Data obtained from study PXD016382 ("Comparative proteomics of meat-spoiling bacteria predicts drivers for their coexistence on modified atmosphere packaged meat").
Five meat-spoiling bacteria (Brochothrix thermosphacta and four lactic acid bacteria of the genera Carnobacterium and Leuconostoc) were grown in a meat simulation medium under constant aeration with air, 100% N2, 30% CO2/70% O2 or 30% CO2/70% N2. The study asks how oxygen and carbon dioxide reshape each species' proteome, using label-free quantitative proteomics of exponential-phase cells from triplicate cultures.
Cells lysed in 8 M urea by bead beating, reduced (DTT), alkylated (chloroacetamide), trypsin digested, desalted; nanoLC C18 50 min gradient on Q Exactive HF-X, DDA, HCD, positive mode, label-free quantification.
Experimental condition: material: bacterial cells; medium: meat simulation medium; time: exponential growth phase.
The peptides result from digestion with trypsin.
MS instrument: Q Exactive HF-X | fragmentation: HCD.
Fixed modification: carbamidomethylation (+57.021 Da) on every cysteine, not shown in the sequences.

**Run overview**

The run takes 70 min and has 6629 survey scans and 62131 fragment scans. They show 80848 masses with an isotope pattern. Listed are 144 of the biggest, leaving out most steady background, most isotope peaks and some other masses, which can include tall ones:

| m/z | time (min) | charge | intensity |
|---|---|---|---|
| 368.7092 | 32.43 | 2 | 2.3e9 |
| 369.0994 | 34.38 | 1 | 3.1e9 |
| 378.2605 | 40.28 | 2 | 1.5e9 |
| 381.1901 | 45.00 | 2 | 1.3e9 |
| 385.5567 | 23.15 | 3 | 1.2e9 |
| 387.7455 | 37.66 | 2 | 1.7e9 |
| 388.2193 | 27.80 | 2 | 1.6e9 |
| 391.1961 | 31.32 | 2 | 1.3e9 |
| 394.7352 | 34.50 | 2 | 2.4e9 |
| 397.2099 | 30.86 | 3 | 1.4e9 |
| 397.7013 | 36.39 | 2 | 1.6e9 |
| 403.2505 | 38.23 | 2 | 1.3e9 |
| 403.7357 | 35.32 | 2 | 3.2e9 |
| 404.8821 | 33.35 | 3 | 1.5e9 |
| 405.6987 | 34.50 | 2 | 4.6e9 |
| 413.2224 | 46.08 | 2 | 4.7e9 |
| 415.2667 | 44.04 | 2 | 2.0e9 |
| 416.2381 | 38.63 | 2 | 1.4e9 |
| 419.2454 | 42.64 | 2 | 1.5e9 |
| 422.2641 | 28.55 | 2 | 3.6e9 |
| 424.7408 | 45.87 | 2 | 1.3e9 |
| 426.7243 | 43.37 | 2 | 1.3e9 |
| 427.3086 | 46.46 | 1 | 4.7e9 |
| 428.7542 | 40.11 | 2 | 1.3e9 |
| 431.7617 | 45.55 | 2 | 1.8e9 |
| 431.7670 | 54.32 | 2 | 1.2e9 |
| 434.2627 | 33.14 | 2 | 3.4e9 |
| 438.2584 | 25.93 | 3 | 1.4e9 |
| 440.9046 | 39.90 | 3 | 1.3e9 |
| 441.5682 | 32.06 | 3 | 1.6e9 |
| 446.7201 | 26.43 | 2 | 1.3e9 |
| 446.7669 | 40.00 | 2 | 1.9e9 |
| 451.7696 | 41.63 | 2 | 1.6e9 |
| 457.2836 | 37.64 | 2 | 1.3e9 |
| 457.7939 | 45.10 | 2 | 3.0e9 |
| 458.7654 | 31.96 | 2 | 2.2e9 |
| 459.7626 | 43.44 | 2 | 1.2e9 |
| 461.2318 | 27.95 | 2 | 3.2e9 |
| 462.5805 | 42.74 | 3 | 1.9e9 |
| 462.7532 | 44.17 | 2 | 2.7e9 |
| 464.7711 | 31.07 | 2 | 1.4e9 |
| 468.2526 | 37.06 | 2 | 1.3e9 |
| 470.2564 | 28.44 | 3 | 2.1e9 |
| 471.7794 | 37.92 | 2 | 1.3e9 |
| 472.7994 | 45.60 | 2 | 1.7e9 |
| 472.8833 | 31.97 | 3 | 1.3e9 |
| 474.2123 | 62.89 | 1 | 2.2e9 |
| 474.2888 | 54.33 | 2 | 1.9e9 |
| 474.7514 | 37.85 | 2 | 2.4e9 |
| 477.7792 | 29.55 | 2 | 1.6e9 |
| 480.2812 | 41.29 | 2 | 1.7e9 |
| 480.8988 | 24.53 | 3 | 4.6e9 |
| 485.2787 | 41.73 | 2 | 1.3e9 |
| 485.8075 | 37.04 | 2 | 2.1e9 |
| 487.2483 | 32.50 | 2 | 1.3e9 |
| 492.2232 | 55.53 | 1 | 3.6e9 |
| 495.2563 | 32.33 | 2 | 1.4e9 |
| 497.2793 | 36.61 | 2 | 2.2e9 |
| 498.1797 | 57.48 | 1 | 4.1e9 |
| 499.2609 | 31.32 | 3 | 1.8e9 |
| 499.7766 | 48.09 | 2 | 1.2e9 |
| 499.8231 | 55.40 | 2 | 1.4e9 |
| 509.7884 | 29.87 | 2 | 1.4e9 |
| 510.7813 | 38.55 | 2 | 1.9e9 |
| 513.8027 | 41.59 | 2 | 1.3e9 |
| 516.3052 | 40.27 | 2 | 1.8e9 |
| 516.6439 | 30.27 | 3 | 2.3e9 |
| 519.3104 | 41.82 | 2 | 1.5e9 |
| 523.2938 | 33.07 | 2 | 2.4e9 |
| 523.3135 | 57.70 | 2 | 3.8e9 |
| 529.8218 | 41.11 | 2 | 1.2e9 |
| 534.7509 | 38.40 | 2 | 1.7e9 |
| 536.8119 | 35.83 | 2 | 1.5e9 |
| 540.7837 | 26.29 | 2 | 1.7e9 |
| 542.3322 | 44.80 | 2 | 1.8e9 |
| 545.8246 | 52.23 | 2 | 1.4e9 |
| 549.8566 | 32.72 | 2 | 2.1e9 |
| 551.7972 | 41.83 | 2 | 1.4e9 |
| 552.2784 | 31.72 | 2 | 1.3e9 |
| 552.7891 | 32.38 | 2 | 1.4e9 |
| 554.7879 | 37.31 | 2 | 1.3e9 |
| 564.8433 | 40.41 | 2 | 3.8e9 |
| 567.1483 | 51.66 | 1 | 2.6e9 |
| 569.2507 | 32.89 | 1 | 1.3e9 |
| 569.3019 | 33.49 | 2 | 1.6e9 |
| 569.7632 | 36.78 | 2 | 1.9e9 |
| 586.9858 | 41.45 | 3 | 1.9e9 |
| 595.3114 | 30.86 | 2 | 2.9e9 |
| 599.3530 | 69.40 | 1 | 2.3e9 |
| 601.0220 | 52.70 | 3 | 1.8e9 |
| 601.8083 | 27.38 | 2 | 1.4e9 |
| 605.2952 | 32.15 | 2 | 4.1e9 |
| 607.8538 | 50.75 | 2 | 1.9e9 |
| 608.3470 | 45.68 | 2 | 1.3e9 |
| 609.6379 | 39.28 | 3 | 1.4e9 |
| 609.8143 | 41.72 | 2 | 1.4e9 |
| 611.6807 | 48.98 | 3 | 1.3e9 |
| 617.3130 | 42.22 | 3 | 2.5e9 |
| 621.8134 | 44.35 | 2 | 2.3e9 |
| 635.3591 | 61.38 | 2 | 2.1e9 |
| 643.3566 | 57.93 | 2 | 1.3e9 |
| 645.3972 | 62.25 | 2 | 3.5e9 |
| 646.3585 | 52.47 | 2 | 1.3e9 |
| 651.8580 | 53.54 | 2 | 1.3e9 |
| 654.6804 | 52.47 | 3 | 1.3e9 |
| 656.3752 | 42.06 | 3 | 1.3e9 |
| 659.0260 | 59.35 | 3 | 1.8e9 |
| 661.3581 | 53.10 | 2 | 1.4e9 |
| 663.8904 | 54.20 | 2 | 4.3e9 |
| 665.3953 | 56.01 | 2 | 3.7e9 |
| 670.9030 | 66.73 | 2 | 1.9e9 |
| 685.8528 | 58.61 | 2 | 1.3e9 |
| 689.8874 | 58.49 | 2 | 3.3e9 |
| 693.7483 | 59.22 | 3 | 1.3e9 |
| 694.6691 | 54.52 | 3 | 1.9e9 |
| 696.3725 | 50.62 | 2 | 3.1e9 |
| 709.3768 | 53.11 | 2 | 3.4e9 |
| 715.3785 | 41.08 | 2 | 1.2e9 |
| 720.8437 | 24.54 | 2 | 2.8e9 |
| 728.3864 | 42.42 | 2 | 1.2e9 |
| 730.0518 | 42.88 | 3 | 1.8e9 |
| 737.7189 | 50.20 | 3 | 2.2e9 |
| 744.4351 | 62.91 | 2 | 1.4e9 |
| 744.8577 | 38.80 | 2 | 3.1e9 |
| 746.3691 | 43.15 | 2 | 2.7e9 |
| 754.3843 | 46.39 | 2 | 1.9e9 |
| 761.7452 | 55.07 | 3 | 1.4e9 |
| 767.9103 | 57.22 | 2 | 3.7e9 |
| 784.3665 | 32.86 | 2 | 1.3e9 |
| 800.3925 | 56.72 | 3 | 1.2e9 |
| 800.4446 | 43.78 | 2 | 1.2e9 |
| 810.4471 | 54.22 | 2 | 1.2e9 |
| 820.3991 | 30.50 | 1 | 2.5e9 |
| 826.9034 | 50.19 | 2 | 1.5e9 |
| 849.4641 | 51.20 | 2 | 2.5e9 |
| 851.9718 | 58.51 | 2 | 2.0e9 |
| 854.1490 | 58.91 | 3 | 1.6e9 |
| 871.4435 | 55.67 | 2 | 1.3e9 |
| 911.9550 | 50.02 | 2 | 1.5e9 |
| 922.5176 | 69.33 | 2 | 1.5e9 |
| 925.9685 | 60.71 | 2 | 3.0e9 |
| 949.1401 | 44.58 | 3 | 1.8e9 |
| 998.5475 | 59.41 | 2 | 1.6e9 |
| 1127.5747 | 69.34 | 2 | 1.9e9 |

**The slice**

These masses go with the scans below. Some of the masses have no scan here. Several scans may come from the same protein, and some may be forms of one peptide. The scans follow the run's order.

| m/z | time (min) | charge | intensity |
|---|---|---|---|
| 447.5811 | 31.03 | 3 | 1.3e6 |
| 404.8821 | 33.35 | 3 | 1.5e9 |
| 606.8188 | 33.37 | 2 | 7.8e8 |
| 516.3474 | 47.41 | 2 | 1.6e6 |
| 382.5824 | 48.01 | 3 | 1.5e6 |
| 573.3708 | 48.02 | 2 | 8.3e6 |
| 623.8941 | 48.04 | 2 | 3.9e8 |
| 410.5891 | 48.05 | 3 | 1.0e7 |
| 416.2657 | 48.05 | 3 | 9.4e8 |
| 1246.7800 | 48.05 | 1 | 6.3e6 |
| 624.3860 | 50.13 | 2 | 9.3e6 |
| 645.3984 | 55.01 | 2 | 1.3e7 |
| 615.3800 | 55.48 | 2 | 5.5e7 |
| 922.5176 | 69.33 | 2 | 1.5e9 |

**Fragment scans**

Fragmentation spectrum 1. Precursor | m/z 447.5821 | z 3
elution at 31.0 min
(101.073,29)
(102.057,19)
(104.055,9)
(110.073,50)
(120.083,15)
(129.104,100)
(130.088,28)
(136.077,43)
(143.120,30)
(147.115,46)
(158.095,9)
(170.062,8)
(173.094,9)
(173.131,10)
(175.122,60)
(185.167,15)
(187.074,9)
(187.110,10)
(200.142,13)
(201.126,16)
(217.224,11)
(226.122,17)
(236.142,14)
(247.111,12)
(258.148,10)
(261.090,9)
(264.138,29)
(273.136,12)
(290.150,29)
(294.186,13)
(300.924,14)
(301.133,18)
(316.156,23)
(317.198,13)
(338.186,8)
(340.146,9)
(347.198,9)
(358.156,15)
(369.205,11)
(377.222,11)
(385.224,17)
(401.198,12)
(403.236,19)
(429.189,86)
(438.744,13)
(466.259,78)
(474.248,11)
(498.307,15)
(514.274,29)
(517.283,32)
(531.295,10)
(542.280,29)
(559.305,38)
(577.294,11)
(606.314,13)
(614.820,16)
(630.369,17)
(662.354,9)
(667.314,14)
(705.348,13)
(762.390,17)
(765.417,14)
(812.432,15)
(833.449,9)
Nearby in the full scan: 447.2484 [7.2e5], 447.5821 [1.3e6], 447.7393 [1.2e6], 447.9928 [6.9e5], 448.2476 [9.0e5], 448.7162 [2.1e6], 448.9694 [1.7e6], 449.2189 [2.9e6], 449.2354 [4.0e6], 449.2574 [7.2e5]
What each peak is:
175.122 y1
369.205 y3
466.259 y4
347.198 y6(2+)
762.390 b7
158.095 y1-NH3
102.057 Imm-E
110.073 Imm-H
136.077 Imm-Y
Candidate: KIGGEYNIPHGR, 0.70

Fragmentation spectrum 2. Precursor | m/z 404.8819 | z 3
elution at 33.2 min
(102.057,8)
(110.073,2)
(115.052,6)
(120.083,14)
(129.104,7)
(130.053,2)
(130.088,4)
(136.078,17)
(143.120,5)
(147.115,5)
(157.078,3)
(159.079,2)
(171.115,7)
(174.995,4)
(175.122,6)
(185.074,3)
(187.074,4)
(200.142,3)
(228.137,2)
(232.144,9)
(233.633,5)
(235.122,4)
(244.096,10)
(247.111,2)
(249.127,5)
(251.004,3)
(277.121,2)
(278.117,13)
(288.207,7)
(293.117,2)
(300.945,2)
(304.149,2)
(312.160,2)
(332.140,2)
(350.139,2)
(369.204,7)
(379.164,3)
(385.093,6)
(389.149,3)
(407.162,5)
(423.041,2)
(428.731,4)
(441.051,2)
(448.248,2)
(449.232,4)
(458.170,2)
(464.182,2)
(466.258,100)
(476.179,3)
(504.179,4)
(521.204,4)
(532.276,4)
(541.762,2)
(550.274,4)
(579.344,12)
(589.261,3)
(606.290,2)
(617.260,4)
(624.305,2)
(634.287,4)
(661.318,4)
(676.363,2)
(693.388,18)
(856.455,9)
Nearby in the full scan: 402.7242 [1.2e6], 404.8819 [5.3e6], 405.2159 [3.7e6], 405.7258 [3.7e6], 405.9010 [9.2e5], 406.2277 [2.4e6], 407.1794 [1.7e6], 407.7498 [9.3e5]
What each peak is:
175.122 y1
232.144 y2
369.204 y3
466.258 y4
233.633 y4(2+)
579.344 y5
693.388 y6
856.455 y7
428.731 y7(2+)
550.274 y10(2+)
171.115 b2
228.137 b3
634.287 b6
448.248 y4-H2O
449.232 y4-NH3
676.363 y6-NH3
541.762 y10-NH3(2+)
617.260 b6-NH3
143.120 a2
200.142 a3
115.052 internal GG
159.079 internal GE-CO
187.074 internal GE
235.122 internal PH
244.096 internal GGE
278.117 internal YN
293.117 internal EY
350.139 internal GEY
389.149 internal EYN-H2O
407.162 internal EYN
464.182 internal GEYN
102.057 Imm-E
110.073 Imm-H
136.078 Imm-Y
Candidate: IGGEYNIPHGR, 0.99

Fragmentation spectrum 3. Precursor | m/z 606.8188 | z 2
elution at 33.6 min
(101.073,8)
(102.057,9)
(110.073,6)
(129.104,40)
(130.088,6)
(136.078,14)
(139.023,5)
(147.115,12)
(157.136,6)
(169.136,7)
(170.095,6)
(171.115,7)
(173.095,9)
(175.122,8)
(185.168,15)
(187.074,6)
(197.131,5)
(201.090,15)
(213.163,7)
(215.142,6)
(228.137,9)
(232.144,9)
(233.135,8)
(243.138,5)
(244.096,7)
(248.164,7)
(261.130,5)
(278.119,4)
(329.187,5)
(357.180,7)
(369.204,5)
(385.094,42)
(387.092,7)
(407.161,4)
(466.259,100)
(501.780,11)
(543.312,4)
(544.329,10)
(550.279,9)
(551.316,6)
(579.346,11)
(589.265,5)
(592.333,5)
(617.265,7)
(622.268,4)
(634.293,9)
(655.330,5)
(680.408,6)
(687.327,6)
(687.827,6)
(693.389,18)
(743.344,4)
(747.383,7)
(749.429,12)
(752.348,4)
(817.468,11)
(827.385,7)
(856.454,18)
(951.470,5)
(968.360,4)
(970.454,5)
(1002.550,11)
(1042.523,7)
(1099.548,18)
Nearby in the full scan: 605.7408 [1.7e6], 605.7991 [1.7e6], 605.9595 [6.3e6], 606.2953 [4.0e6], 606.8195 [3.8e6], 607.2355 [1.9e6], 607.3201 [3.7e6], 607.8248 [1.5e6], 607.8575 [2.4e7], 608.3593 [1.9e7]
Same neutral mass as scan 2, at another charge and at about the same time. Shared peaks include that scan's y1, y2, y3, y4, y5, y6, y7 and y10(2+).
What each peak is:
175.122 y1
232.144 y2
369.204 y3
466.259 y4
579.346 y5
693.389 y6
856.454 y7
1042.523 y9
1099.548 y10
550.279 y10(2+)
171.115 b2
228.137 b3
357.180 b4
634.293 b6
747.383 b7
617.265 b6-NH3
329.187 a4
187.074 internal GE
244.096 internal GGE
278.119 internal YN
407.161 internal EYN
102.057 Imm-E
110.073 Imm-H
136.078 Imm-Y
Candidate: IGGEYNIPHGR, 0.99

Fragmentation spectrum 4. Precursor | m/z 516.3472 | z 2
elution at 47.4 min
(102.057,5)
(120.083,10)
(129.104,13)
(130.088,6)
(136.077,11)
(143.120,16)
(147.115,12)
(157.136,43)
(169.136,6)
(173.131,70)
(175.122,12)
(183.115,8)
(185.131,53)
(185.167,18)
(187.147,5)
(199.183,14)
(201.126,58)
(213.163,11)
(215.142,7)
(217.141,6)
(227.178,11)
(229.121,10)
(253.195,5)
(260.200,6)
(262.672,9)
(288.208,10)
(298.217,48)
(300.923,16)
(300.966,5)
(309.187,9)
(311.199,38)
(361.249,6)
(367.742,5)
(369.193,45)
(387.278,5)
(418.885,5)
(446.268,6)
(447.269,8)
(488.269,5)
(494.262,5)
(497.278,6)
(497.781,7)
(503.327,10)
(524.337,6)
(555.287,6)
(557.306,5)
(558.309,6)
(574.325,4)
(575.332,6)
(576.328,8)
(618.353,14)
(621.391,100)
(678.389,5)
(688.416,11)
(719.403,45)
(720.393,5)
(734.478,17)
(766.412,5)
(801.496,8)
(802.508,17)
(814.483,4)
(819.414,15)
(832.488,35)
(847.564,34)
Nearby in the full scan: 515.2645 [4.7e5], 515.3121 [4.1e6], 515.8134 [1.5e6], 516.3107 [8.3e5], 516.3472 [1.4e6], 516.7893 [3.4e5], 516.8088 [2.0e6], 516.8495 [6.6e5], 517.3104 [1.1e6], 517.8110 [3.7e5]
What each peak is:
175.122 y1
288.208 y2
387.278 y3
524.337 y4
262.672 y4(2+)
621.391 y5
311.199 y5(2+)
734.478 y6
367.742 y6(2+)
847.564 y7
185.131 b2
298.217 b3
157.136 a2
Candidate: AILLPHVIR, 0.99

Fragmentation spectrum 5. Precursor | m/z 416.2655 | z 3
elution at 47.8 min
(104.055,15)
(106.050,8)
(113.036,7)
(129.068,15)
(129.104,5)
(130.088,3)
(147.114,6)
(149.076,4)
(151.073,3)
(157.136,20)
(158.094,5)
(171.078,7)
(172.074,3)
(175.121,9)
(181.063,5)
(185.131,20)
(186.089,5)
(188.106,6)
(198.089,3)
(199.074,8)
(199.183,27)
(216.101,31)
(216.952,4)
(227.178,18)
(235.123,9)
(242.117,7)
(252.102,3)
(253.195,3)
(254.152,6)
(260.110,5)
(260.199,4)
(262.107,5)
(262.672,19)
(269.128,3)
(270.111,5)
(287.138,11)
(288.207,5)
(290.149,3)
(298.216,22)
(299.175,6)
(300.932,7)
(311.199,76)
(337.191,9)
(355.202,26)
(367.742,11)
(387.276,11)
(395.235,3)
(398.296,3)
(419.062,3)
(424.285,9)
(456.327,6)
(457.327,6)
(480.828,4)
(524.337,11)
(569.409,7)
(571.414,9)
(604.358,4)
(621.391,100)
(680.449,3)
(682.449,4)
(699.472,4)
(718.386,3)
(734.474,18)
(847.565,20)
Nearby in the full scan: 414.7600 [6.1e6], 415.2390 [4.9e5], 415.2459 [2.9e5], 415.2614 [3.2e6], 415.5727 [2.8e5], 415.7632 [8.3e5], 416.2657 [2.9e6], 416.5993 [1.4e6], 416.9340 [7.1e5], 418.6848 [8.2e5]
Against scan 4, this peptide measures about 215.09 Da heavier. Shared peaks include scan 4's y3, y4, y4(2+), y5, y5(2+), y6, y6(2+) and y7.
What each peak is:
175.121 y1
288.207 y2
387.276 y3
524.337 y4
262.672 y4(2+)
621.391 y5
311.199 y5(2+)
734.474 y6
367.742 y6(2+)
847.565 y7
424.285 y7(2+)
480.828 y8(2+)
216.101 b2
287.138 b3
158.094 y1-NH3
604.358 y5-NH3
198.089 b2-H2O
199.074 b2-NH3
269.128 b3-H2O
270.111 b3-NH3
188.106 a2
157.136 internal AI-CO
185.131 internal AI
186.089 internal NA
199.183 internal IL-CO
227.178 internal IL
235.123 internal PH
298.216 internal AIL
299.175 internal NAI
Candidate: TNAILLPHVIR, 0.99

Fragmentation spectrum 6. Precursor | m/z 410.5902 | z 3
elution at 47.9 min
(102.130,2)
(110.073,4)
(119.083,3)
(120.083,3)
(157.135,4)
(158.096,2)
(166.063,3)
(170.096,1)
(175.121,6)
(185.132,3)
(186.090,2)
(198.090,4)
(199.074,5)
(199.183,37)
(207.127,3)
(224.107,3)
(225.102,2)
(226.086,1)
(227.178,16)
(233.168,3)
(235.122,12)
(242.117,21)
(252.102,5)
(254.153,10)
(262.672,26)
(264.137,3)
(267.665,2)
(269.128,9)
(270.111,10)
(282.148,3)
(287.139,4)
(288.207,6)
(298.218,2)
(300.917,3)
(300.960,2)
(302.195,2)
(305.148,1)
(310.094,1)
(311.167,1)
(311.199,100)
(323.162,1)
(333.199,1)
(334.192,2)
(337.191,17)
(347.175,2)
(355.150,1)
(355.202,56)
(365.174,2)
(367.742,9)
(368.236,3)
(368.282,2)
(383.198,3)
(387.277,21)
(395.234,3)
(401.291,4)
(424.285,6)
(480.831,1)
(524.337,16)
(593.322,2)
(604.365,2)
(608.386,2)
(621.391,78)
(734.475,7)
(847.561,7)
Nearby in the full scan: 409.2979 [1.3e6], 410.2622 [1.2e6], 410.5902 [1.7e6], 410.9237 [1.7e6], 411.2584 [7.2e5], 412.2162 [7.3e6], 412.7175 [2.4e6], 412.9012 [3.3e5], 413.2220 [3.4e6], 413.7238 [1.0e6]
Relative to scan 5, the neutral mass is about 17.03 Da lighter. Recurring here: that scan's y4(2+), y5, y5(2+), y6, y6(2+), y7, y7(2+) and y8(2+). Moved by the same mass: scan 5's b2 to 199.074, b3 to 270.111.
What each peak is:
175.121 y1
288.207 y2
387.277 y3
524.337 y4
262.672 y4(2+)
621.391 y5
311.199 y5(2+)
734.475 y6
367.742 y6(2+)
847.561 y7
424.285 y7(2+)
480.831 y8(2+)
199.074 b2
270.111 b3
383.198 b4
158.096 y1-NH3
604.365 y5-NH3
252.102 b3-H2O
242.117 a3
355.202 a4
157.135 internal AI-CO
185.132 internal AI
199.183 internal IL-CO
207.127 internal PH-CO
227.178 internal IL
235.122 internal PH
282.148 internal N[Ammonia-loss]AI
298.218 internal AIL
334.192 internal PHV
395.234 internal N[Ammonia-loss]AIL
110.073 Imm-H
Candidate: TN[Ammonia-loss]AILLPHVIR, 0.70

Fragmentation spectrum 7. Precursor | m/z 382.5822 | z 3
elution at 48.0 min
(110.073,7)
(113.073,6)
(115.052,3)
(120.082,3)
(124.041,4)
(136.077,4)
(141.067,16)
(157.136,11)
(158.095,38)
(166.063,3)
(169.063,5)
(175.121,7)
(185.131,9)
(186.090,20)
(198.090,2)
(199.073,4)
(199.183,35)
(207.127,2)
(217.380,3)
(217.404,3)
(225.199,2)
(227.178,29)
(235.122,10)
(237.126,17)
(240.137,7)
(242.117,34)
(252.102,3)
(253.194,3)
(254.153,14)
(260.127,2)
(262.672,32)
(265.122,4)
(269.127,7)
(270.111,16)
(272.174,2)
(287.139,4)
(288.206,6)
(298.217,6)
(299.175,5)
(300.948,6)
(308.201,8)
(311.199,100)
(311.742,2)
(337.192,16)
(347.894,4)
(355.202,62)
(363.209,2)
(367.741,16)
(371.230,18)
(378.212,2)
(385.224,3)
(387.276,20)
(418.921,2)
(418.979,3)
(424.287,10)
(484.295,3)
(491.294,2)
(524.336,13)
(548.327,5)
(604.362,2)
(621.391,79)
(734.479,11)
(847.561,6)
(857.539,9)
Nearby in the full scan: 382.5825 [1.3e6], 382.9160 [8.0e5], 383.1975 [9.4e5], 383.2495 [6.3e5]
Relative to scan 5, this peptide measures about 101.05 Da lighter. Shared peaks include that scan's y4, y4(2+), y5, y5(2+), y6, y6(2+), y7 and y7(2+). Moved by the same mass: scan 5's b3 to 186.090 (b2 here).
What each peak is:
175.121 y1
288.206 y2
387.276 y3
524.336 y4
262.672 y4(2+)
621.391 y5
311.199 y5(2+)
734.479 y6
367.741 y6(2+)
847.561 y7
424.287 y7(2+)
186.090 b2
299.175 b3
604.362 y5-NH3
169.063 b2-NH3
371.230 b7-H2O(2+)
158.095 a2
157.136 internal AI-CO
185.131 internal AI
199.183 internal IL-CO
207.127 internal PH-CO
227.178 internal IL
235.122 internal PH
298.217 internal AIL
110.073 Imm-H
Candidate: NAILLPHVIR, 0.99

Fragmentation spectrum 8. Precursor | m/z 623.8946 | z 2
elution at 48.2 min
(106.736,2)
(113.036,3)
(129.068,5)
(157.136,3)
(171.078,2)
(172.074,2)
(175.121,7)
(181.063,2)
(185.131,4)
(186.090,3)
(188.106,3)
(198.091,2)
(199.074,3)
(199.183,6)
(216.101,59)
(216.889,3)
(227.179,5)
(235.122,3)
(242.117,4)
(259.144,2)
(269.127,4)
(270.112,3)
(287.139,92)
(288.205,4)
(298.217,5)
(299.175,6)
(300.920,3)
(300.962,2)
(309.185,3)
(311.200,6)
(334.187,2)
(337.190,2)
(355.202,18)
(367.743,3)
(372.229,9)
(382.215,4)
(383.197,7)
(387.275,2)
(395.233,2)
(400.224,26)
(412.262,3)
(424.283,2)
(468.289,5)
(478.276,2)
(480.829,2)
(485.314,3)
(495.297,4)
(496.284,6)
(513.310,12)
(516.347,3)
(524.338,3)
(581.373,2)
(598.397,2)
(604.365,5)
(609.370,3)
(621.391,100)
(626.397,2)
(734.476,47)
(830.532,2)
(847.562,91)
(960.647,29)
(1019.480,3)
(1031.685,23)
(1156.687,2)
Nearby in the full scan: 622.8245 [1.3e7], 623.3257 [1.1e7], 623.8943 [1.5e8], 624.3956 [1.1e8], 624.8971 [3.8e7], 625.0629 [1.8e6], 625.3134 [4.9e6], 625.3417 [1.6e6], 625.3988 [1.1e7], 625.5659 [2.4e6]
The same neutral mass as scan 5, at another charge and at about the same time. The peaks in common include scan 5's y4, y5, y5(2+), y6, y6(2+), y7, y7(2+) and y8(2+).
What each peak is:
175.121 y1
288.205 y2
387.275 y3
524.338 y4
621.391 y5
311.200 y5(2+)
734.476 y6
367.743 y6(2+)
847.562 y7
424.283 y7(2+)
960.647 y8
480.829 y8(2+)
1031.685 y9
516.347 y9(2+)
216.101 b2
287.139 b3
400.224 b4
513.310 b5
626.397 b6
604.365 y5-NH3
830.532 y7-NH3
198.091 b2-H2O
199.074 b2-NH3
269.127 b3-H2O
270.112 b3-NH3
382.215 b4-H2O
383.197 b4-NH3
495.297 b5-H2O
496.284 b5-NH3
609.370 b6-NH3
188.106 a2
259.144 a3
372.229 a4
485.314 a5
598.397 a6
157.136 internal AI-CO
185.131 internal AI
186.090 internal NA
199.183 internal IL-CO
227.179 internal IL
235.122 internal PH
298.217 internal AIL
299.175 internal NAI
412.262 internal NAIL
Candidate: TNAILLPHVIR, 0.99

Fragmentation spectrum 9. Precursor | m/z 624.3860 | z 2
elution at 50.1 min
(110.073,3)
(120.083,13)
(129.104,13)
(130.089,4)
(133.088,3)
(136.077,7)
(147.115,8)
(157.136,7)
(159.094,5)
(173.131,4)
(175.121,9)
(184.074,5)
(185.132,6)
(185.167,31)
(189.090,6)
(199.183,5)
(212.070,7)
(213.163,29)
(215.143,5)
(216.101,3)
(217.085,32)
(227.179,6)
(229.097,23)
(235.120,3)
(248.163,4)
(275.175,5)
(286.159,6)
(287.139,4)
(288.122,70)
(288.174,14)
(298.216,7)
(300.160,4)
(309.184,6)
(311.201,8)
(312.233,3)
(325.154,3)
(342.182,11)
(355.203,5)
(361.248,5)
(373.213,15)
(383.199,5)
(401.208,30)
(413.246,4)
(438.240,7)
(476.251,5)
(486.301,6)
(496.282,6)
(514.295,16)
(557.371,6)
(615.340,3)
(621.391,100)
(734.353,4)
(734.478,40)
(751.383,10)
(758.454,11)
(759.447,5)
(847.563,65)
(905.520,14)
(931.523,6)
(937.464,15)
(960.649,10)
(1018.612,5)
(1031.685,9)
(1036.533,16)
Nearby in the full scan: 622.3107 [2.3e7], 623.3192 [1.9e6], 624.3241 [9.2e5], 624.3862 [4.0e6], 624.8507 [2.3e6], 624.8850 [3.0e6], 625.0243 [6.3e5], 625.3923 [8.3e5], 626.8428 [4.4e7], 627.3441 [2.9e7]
Compared with scan 5, this peptide measures about 0.98 Da heavier. Shared peaks include that scan's y1, y5, y5(2+), y6 and y7. Shifted by that mass: scan 5's b2 to 217.085, b3 to 288.122.
What each peak is:
175.121 y1
621.391 y5
311.201 y5(2+)
734.478 y6
847.563 y7
960.649 y8
1031.685 y9
217.085 b2
288.122 b3
401.208 b4
514.295 b5
383.199 b4-H2O
496.282 b5-H2O
189.090 a2
373.213 a4
486.301 a5
157.136 internal AI-CO
185.132 internal AI
185.167 internal VI-CO
199.183 internal IL-CO
213.163 internal VI
227.179 internal IL
235.120 internal PH
298.216 internal AIL
300.160 internal N[Deamidated]AI
413.246 internal N[Deamidated]AIL
110.073 Imm-H
Candidate: TN[Deamidated]AILLPHVIR, 0.98

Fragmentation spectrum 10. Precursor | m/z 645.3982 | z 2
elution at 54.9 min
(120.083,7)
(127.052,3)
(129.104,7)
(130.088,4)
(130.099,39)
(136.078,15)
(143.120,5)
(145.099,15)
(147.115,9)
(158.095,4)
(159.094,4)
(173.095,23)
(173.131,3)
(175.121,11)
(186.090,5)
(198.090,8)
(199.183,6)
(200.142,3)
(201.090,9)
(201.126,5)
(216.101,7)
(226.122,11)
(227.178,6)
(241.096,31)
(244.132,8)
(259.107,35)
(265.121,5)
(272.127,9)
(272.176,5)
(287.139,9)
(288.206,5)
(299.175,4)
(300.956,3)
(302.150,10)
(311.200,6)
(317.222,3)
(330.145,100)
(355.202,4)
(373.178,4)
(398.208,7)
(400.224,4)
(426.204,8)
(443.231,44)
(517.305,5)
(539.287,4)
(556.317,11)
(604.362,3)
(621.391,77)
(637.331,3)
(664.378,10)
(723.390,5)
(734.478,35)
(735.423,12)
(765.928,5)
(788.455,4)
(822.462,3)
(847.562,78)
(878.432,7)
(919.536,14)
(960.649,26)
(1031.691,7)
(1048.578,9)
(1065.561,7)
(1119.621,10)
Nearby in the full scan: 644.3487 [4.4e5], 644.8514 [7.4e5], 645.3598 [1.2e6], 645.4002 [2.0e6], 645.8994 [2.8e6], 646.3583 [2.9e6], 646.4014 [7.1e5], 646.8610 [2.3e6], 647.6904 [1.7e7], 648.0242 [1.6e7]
Against scan 5, this peptide measures about 43.01 Da heavier. Shared peaks include that scan's y1, y2, y5, y5(2+), y6 and y7. Moved by the same mass: that scan's b2 to 259.107, b3 to 330.145.
What each peak is:
175.121 y1
288.206 y2
621.391 y5
311.200 y5(2+)
734.478 y6
847.562 y7
960.649 y8
1031.691 y9
259.107 b2
330.145 b3
443.231 b4
556.317 b5
158.095 y1-NH3
604.362 y5-NH3
241.096 b2-H2O
426.204 b4-NH3
539.287 b5-NH3
302.150 a3
186.090 internal NA
199.183 internal IL-CO
227.178 internal IL
299.175 internal NAI
Candidate: [Carbamyl]-TNAILLPHVIR, 0.90

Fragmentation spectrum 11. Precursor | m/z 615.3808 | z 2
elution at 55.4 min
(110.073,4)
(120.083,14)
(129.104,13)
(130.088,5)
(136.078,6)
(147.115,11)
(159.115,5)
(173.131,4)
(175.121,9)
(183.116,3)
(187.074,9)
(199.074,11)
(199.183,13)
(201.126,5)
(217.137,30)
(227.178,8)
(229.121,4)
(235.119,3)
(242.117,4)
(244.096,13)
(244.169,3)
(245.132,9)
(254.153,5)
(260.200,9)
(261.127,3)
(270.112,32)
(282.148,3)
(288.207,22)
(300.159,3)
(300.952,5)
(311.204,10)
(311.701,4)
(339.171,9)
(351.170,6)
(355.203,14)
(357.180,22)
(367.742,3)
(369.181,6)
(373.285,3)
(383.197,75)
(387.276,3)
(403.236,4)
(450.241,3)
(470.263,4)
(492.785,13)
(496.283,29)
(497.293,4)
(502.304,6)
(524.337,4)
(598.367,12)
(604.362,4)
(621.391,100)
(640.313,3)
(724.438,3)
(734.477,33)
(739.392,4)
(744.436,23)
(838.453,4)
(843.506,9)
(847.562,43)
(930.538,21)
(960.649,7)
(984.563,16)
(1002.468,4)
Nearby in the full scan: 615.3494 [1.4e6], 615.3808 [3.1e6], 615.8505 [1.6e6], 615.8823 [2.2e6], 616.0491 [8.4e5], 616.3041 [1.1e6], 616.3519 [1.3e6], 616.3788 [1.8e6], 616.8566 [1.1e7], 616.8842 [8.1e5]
Compared with scan 8, this peptide measures about 17.03 Da lighter. Shared peaks include scan 8's y2, y3, y4, y5, y6, y6(2+), y7 and y8. Shifted by that mass: scan 8's b2 to 199.074, b3 to 270.112, b4 to 383.197, b5 to 496.283.
What each peak is:
175.121 y1
288.207 y2
387.276 y3
524.337 y4
621.391 y5
734.477 y6
367.742 y6(2+)
847.562 y7
960.649 y8
199.074 b2
270.112 b3
383.197 b4
496.283 b5
604.362 y5-NH3
242.117 a3
355.203 a4
199.183 internal IL-CO
227.178 internal IL
282.148 internal N[Ammonia-loss]AI
110.073 Imm-H
Candidate: TN[Ammonia-loss]AILLPHVIR, 0.70

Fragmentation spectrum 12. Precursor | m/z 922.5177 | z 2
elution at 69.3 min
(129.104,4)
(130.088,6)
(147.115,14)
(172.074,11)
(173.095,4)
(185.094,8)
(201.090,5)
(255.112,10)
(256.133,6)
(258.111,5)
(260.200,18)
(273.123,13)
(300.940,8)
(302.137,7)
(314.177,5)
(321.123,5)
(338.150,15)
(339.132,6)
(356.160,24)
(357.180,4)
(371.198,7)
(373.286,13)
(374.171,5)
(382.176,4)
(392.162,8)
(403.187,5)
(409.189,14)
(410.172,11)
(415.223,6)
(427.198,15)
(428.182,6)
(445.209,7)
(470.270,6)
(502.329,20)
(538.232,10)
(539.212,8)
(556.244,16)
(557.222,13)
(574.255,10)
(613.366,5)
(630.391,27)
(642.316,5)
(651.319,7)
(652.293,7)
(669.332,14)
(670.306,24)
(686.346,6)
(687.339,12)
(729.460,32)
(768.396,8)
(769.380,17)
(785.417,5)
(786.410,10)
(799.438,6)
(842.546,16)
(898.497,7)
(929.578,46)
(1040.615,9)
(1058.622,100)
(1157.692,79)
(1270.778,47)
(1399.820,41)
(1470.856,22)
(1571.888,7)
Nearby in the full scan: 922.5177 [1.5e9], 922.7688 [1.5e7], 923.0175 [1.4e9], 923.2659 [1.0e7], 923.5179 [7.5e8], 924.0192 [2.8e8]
What each peak is:
147.115 y1
260.200 y2
373.286 y3
502.329 y4
630.391 y5
729.460 y6
842.546 y7
929.578 y8
1058.622 y9
1157.692 y10
1270.778 y11
1399.820 y12
1470.856 y13
172.074 b2
273.123 b3
374.171 b4
445.209 b5
574.255 b6
687.339 b7
786.410 b8
129.104 y1-H2O
130.088 y1-NH3
613.366 y5-NH3
1040.615 y9-H2O
255.112 b3-H2O
356.160 b4-H2O
427.198 b5-H2O
428.182 b5-NH3
556.244 b6-H2O
557.222 b6-NH3
669.332 b7-H2O
670.306 b7-NH3
768.396 b8-H2O
769.380 b8-NH3
173.095 internal TA
201.090 internal AE
258.111 internal QE
302.137 internal TAE
314.177 internal AEL
357.180 internal VQE
371.198 internal QEI
403.187 internal TTAE
415.223 internal TAEL
470.270 internal LVQE
Candidate: GNTTAELVESLVQEIIK, 0.99

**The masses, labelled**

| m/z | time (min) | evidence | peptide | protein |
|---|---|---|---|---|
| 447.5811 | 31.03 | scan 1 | KIGGEYNIPHGR (uncertain) | adhE, if the peptide is right |
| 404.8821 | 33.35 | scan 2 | IGGEYNIPHGR | adhE |
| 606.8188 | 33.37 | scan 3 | IGGEYNIPHGR | adhE |
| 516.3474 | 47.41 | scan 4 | AILLPHVIR | adhE |
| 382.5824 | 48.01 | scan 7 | NAILLPHVIR | adhE |
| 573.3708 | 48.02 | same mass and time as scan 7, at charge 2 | NAILLPHVIR | adhE |
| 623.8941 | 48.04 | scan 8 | TNAILLPHVIR | adhE |
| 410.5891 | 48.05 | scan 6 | TN[Ammonia-loss]AILLPHVIR (uncertain) | adhE, if the peptide is right |
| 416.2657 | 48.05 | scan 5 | TNAILLPHVIR | adhE |
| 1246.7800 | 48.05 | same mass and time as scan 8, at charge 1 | TNAILLPHVIR | adhE |
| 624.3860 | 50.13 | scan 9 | TN[Deamidated]AILLPHVIR | adhE |
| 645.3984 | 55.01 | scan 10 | [Carbamyl]-TNAILLPHVIR | adhE |
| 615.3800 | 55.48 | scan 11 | TN[Ammonia-loss]AILLPHVIR (uncertain) | adhE, if the peptide is right |
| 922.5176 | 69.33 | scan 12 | GNTTAELVESLVQEIIK | adhE |

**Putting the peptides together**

- Scans 2, 3, 4, 5, 7, 8, 9, 10 and 12: 5 peptides of Aldehyde-alcohol dehydrogenase (adhE, A0AAW9JXB7). These scans cover residues 736-757 and 792-808 of its 869 residues. Scans 1, 6 and 11 may belong here too.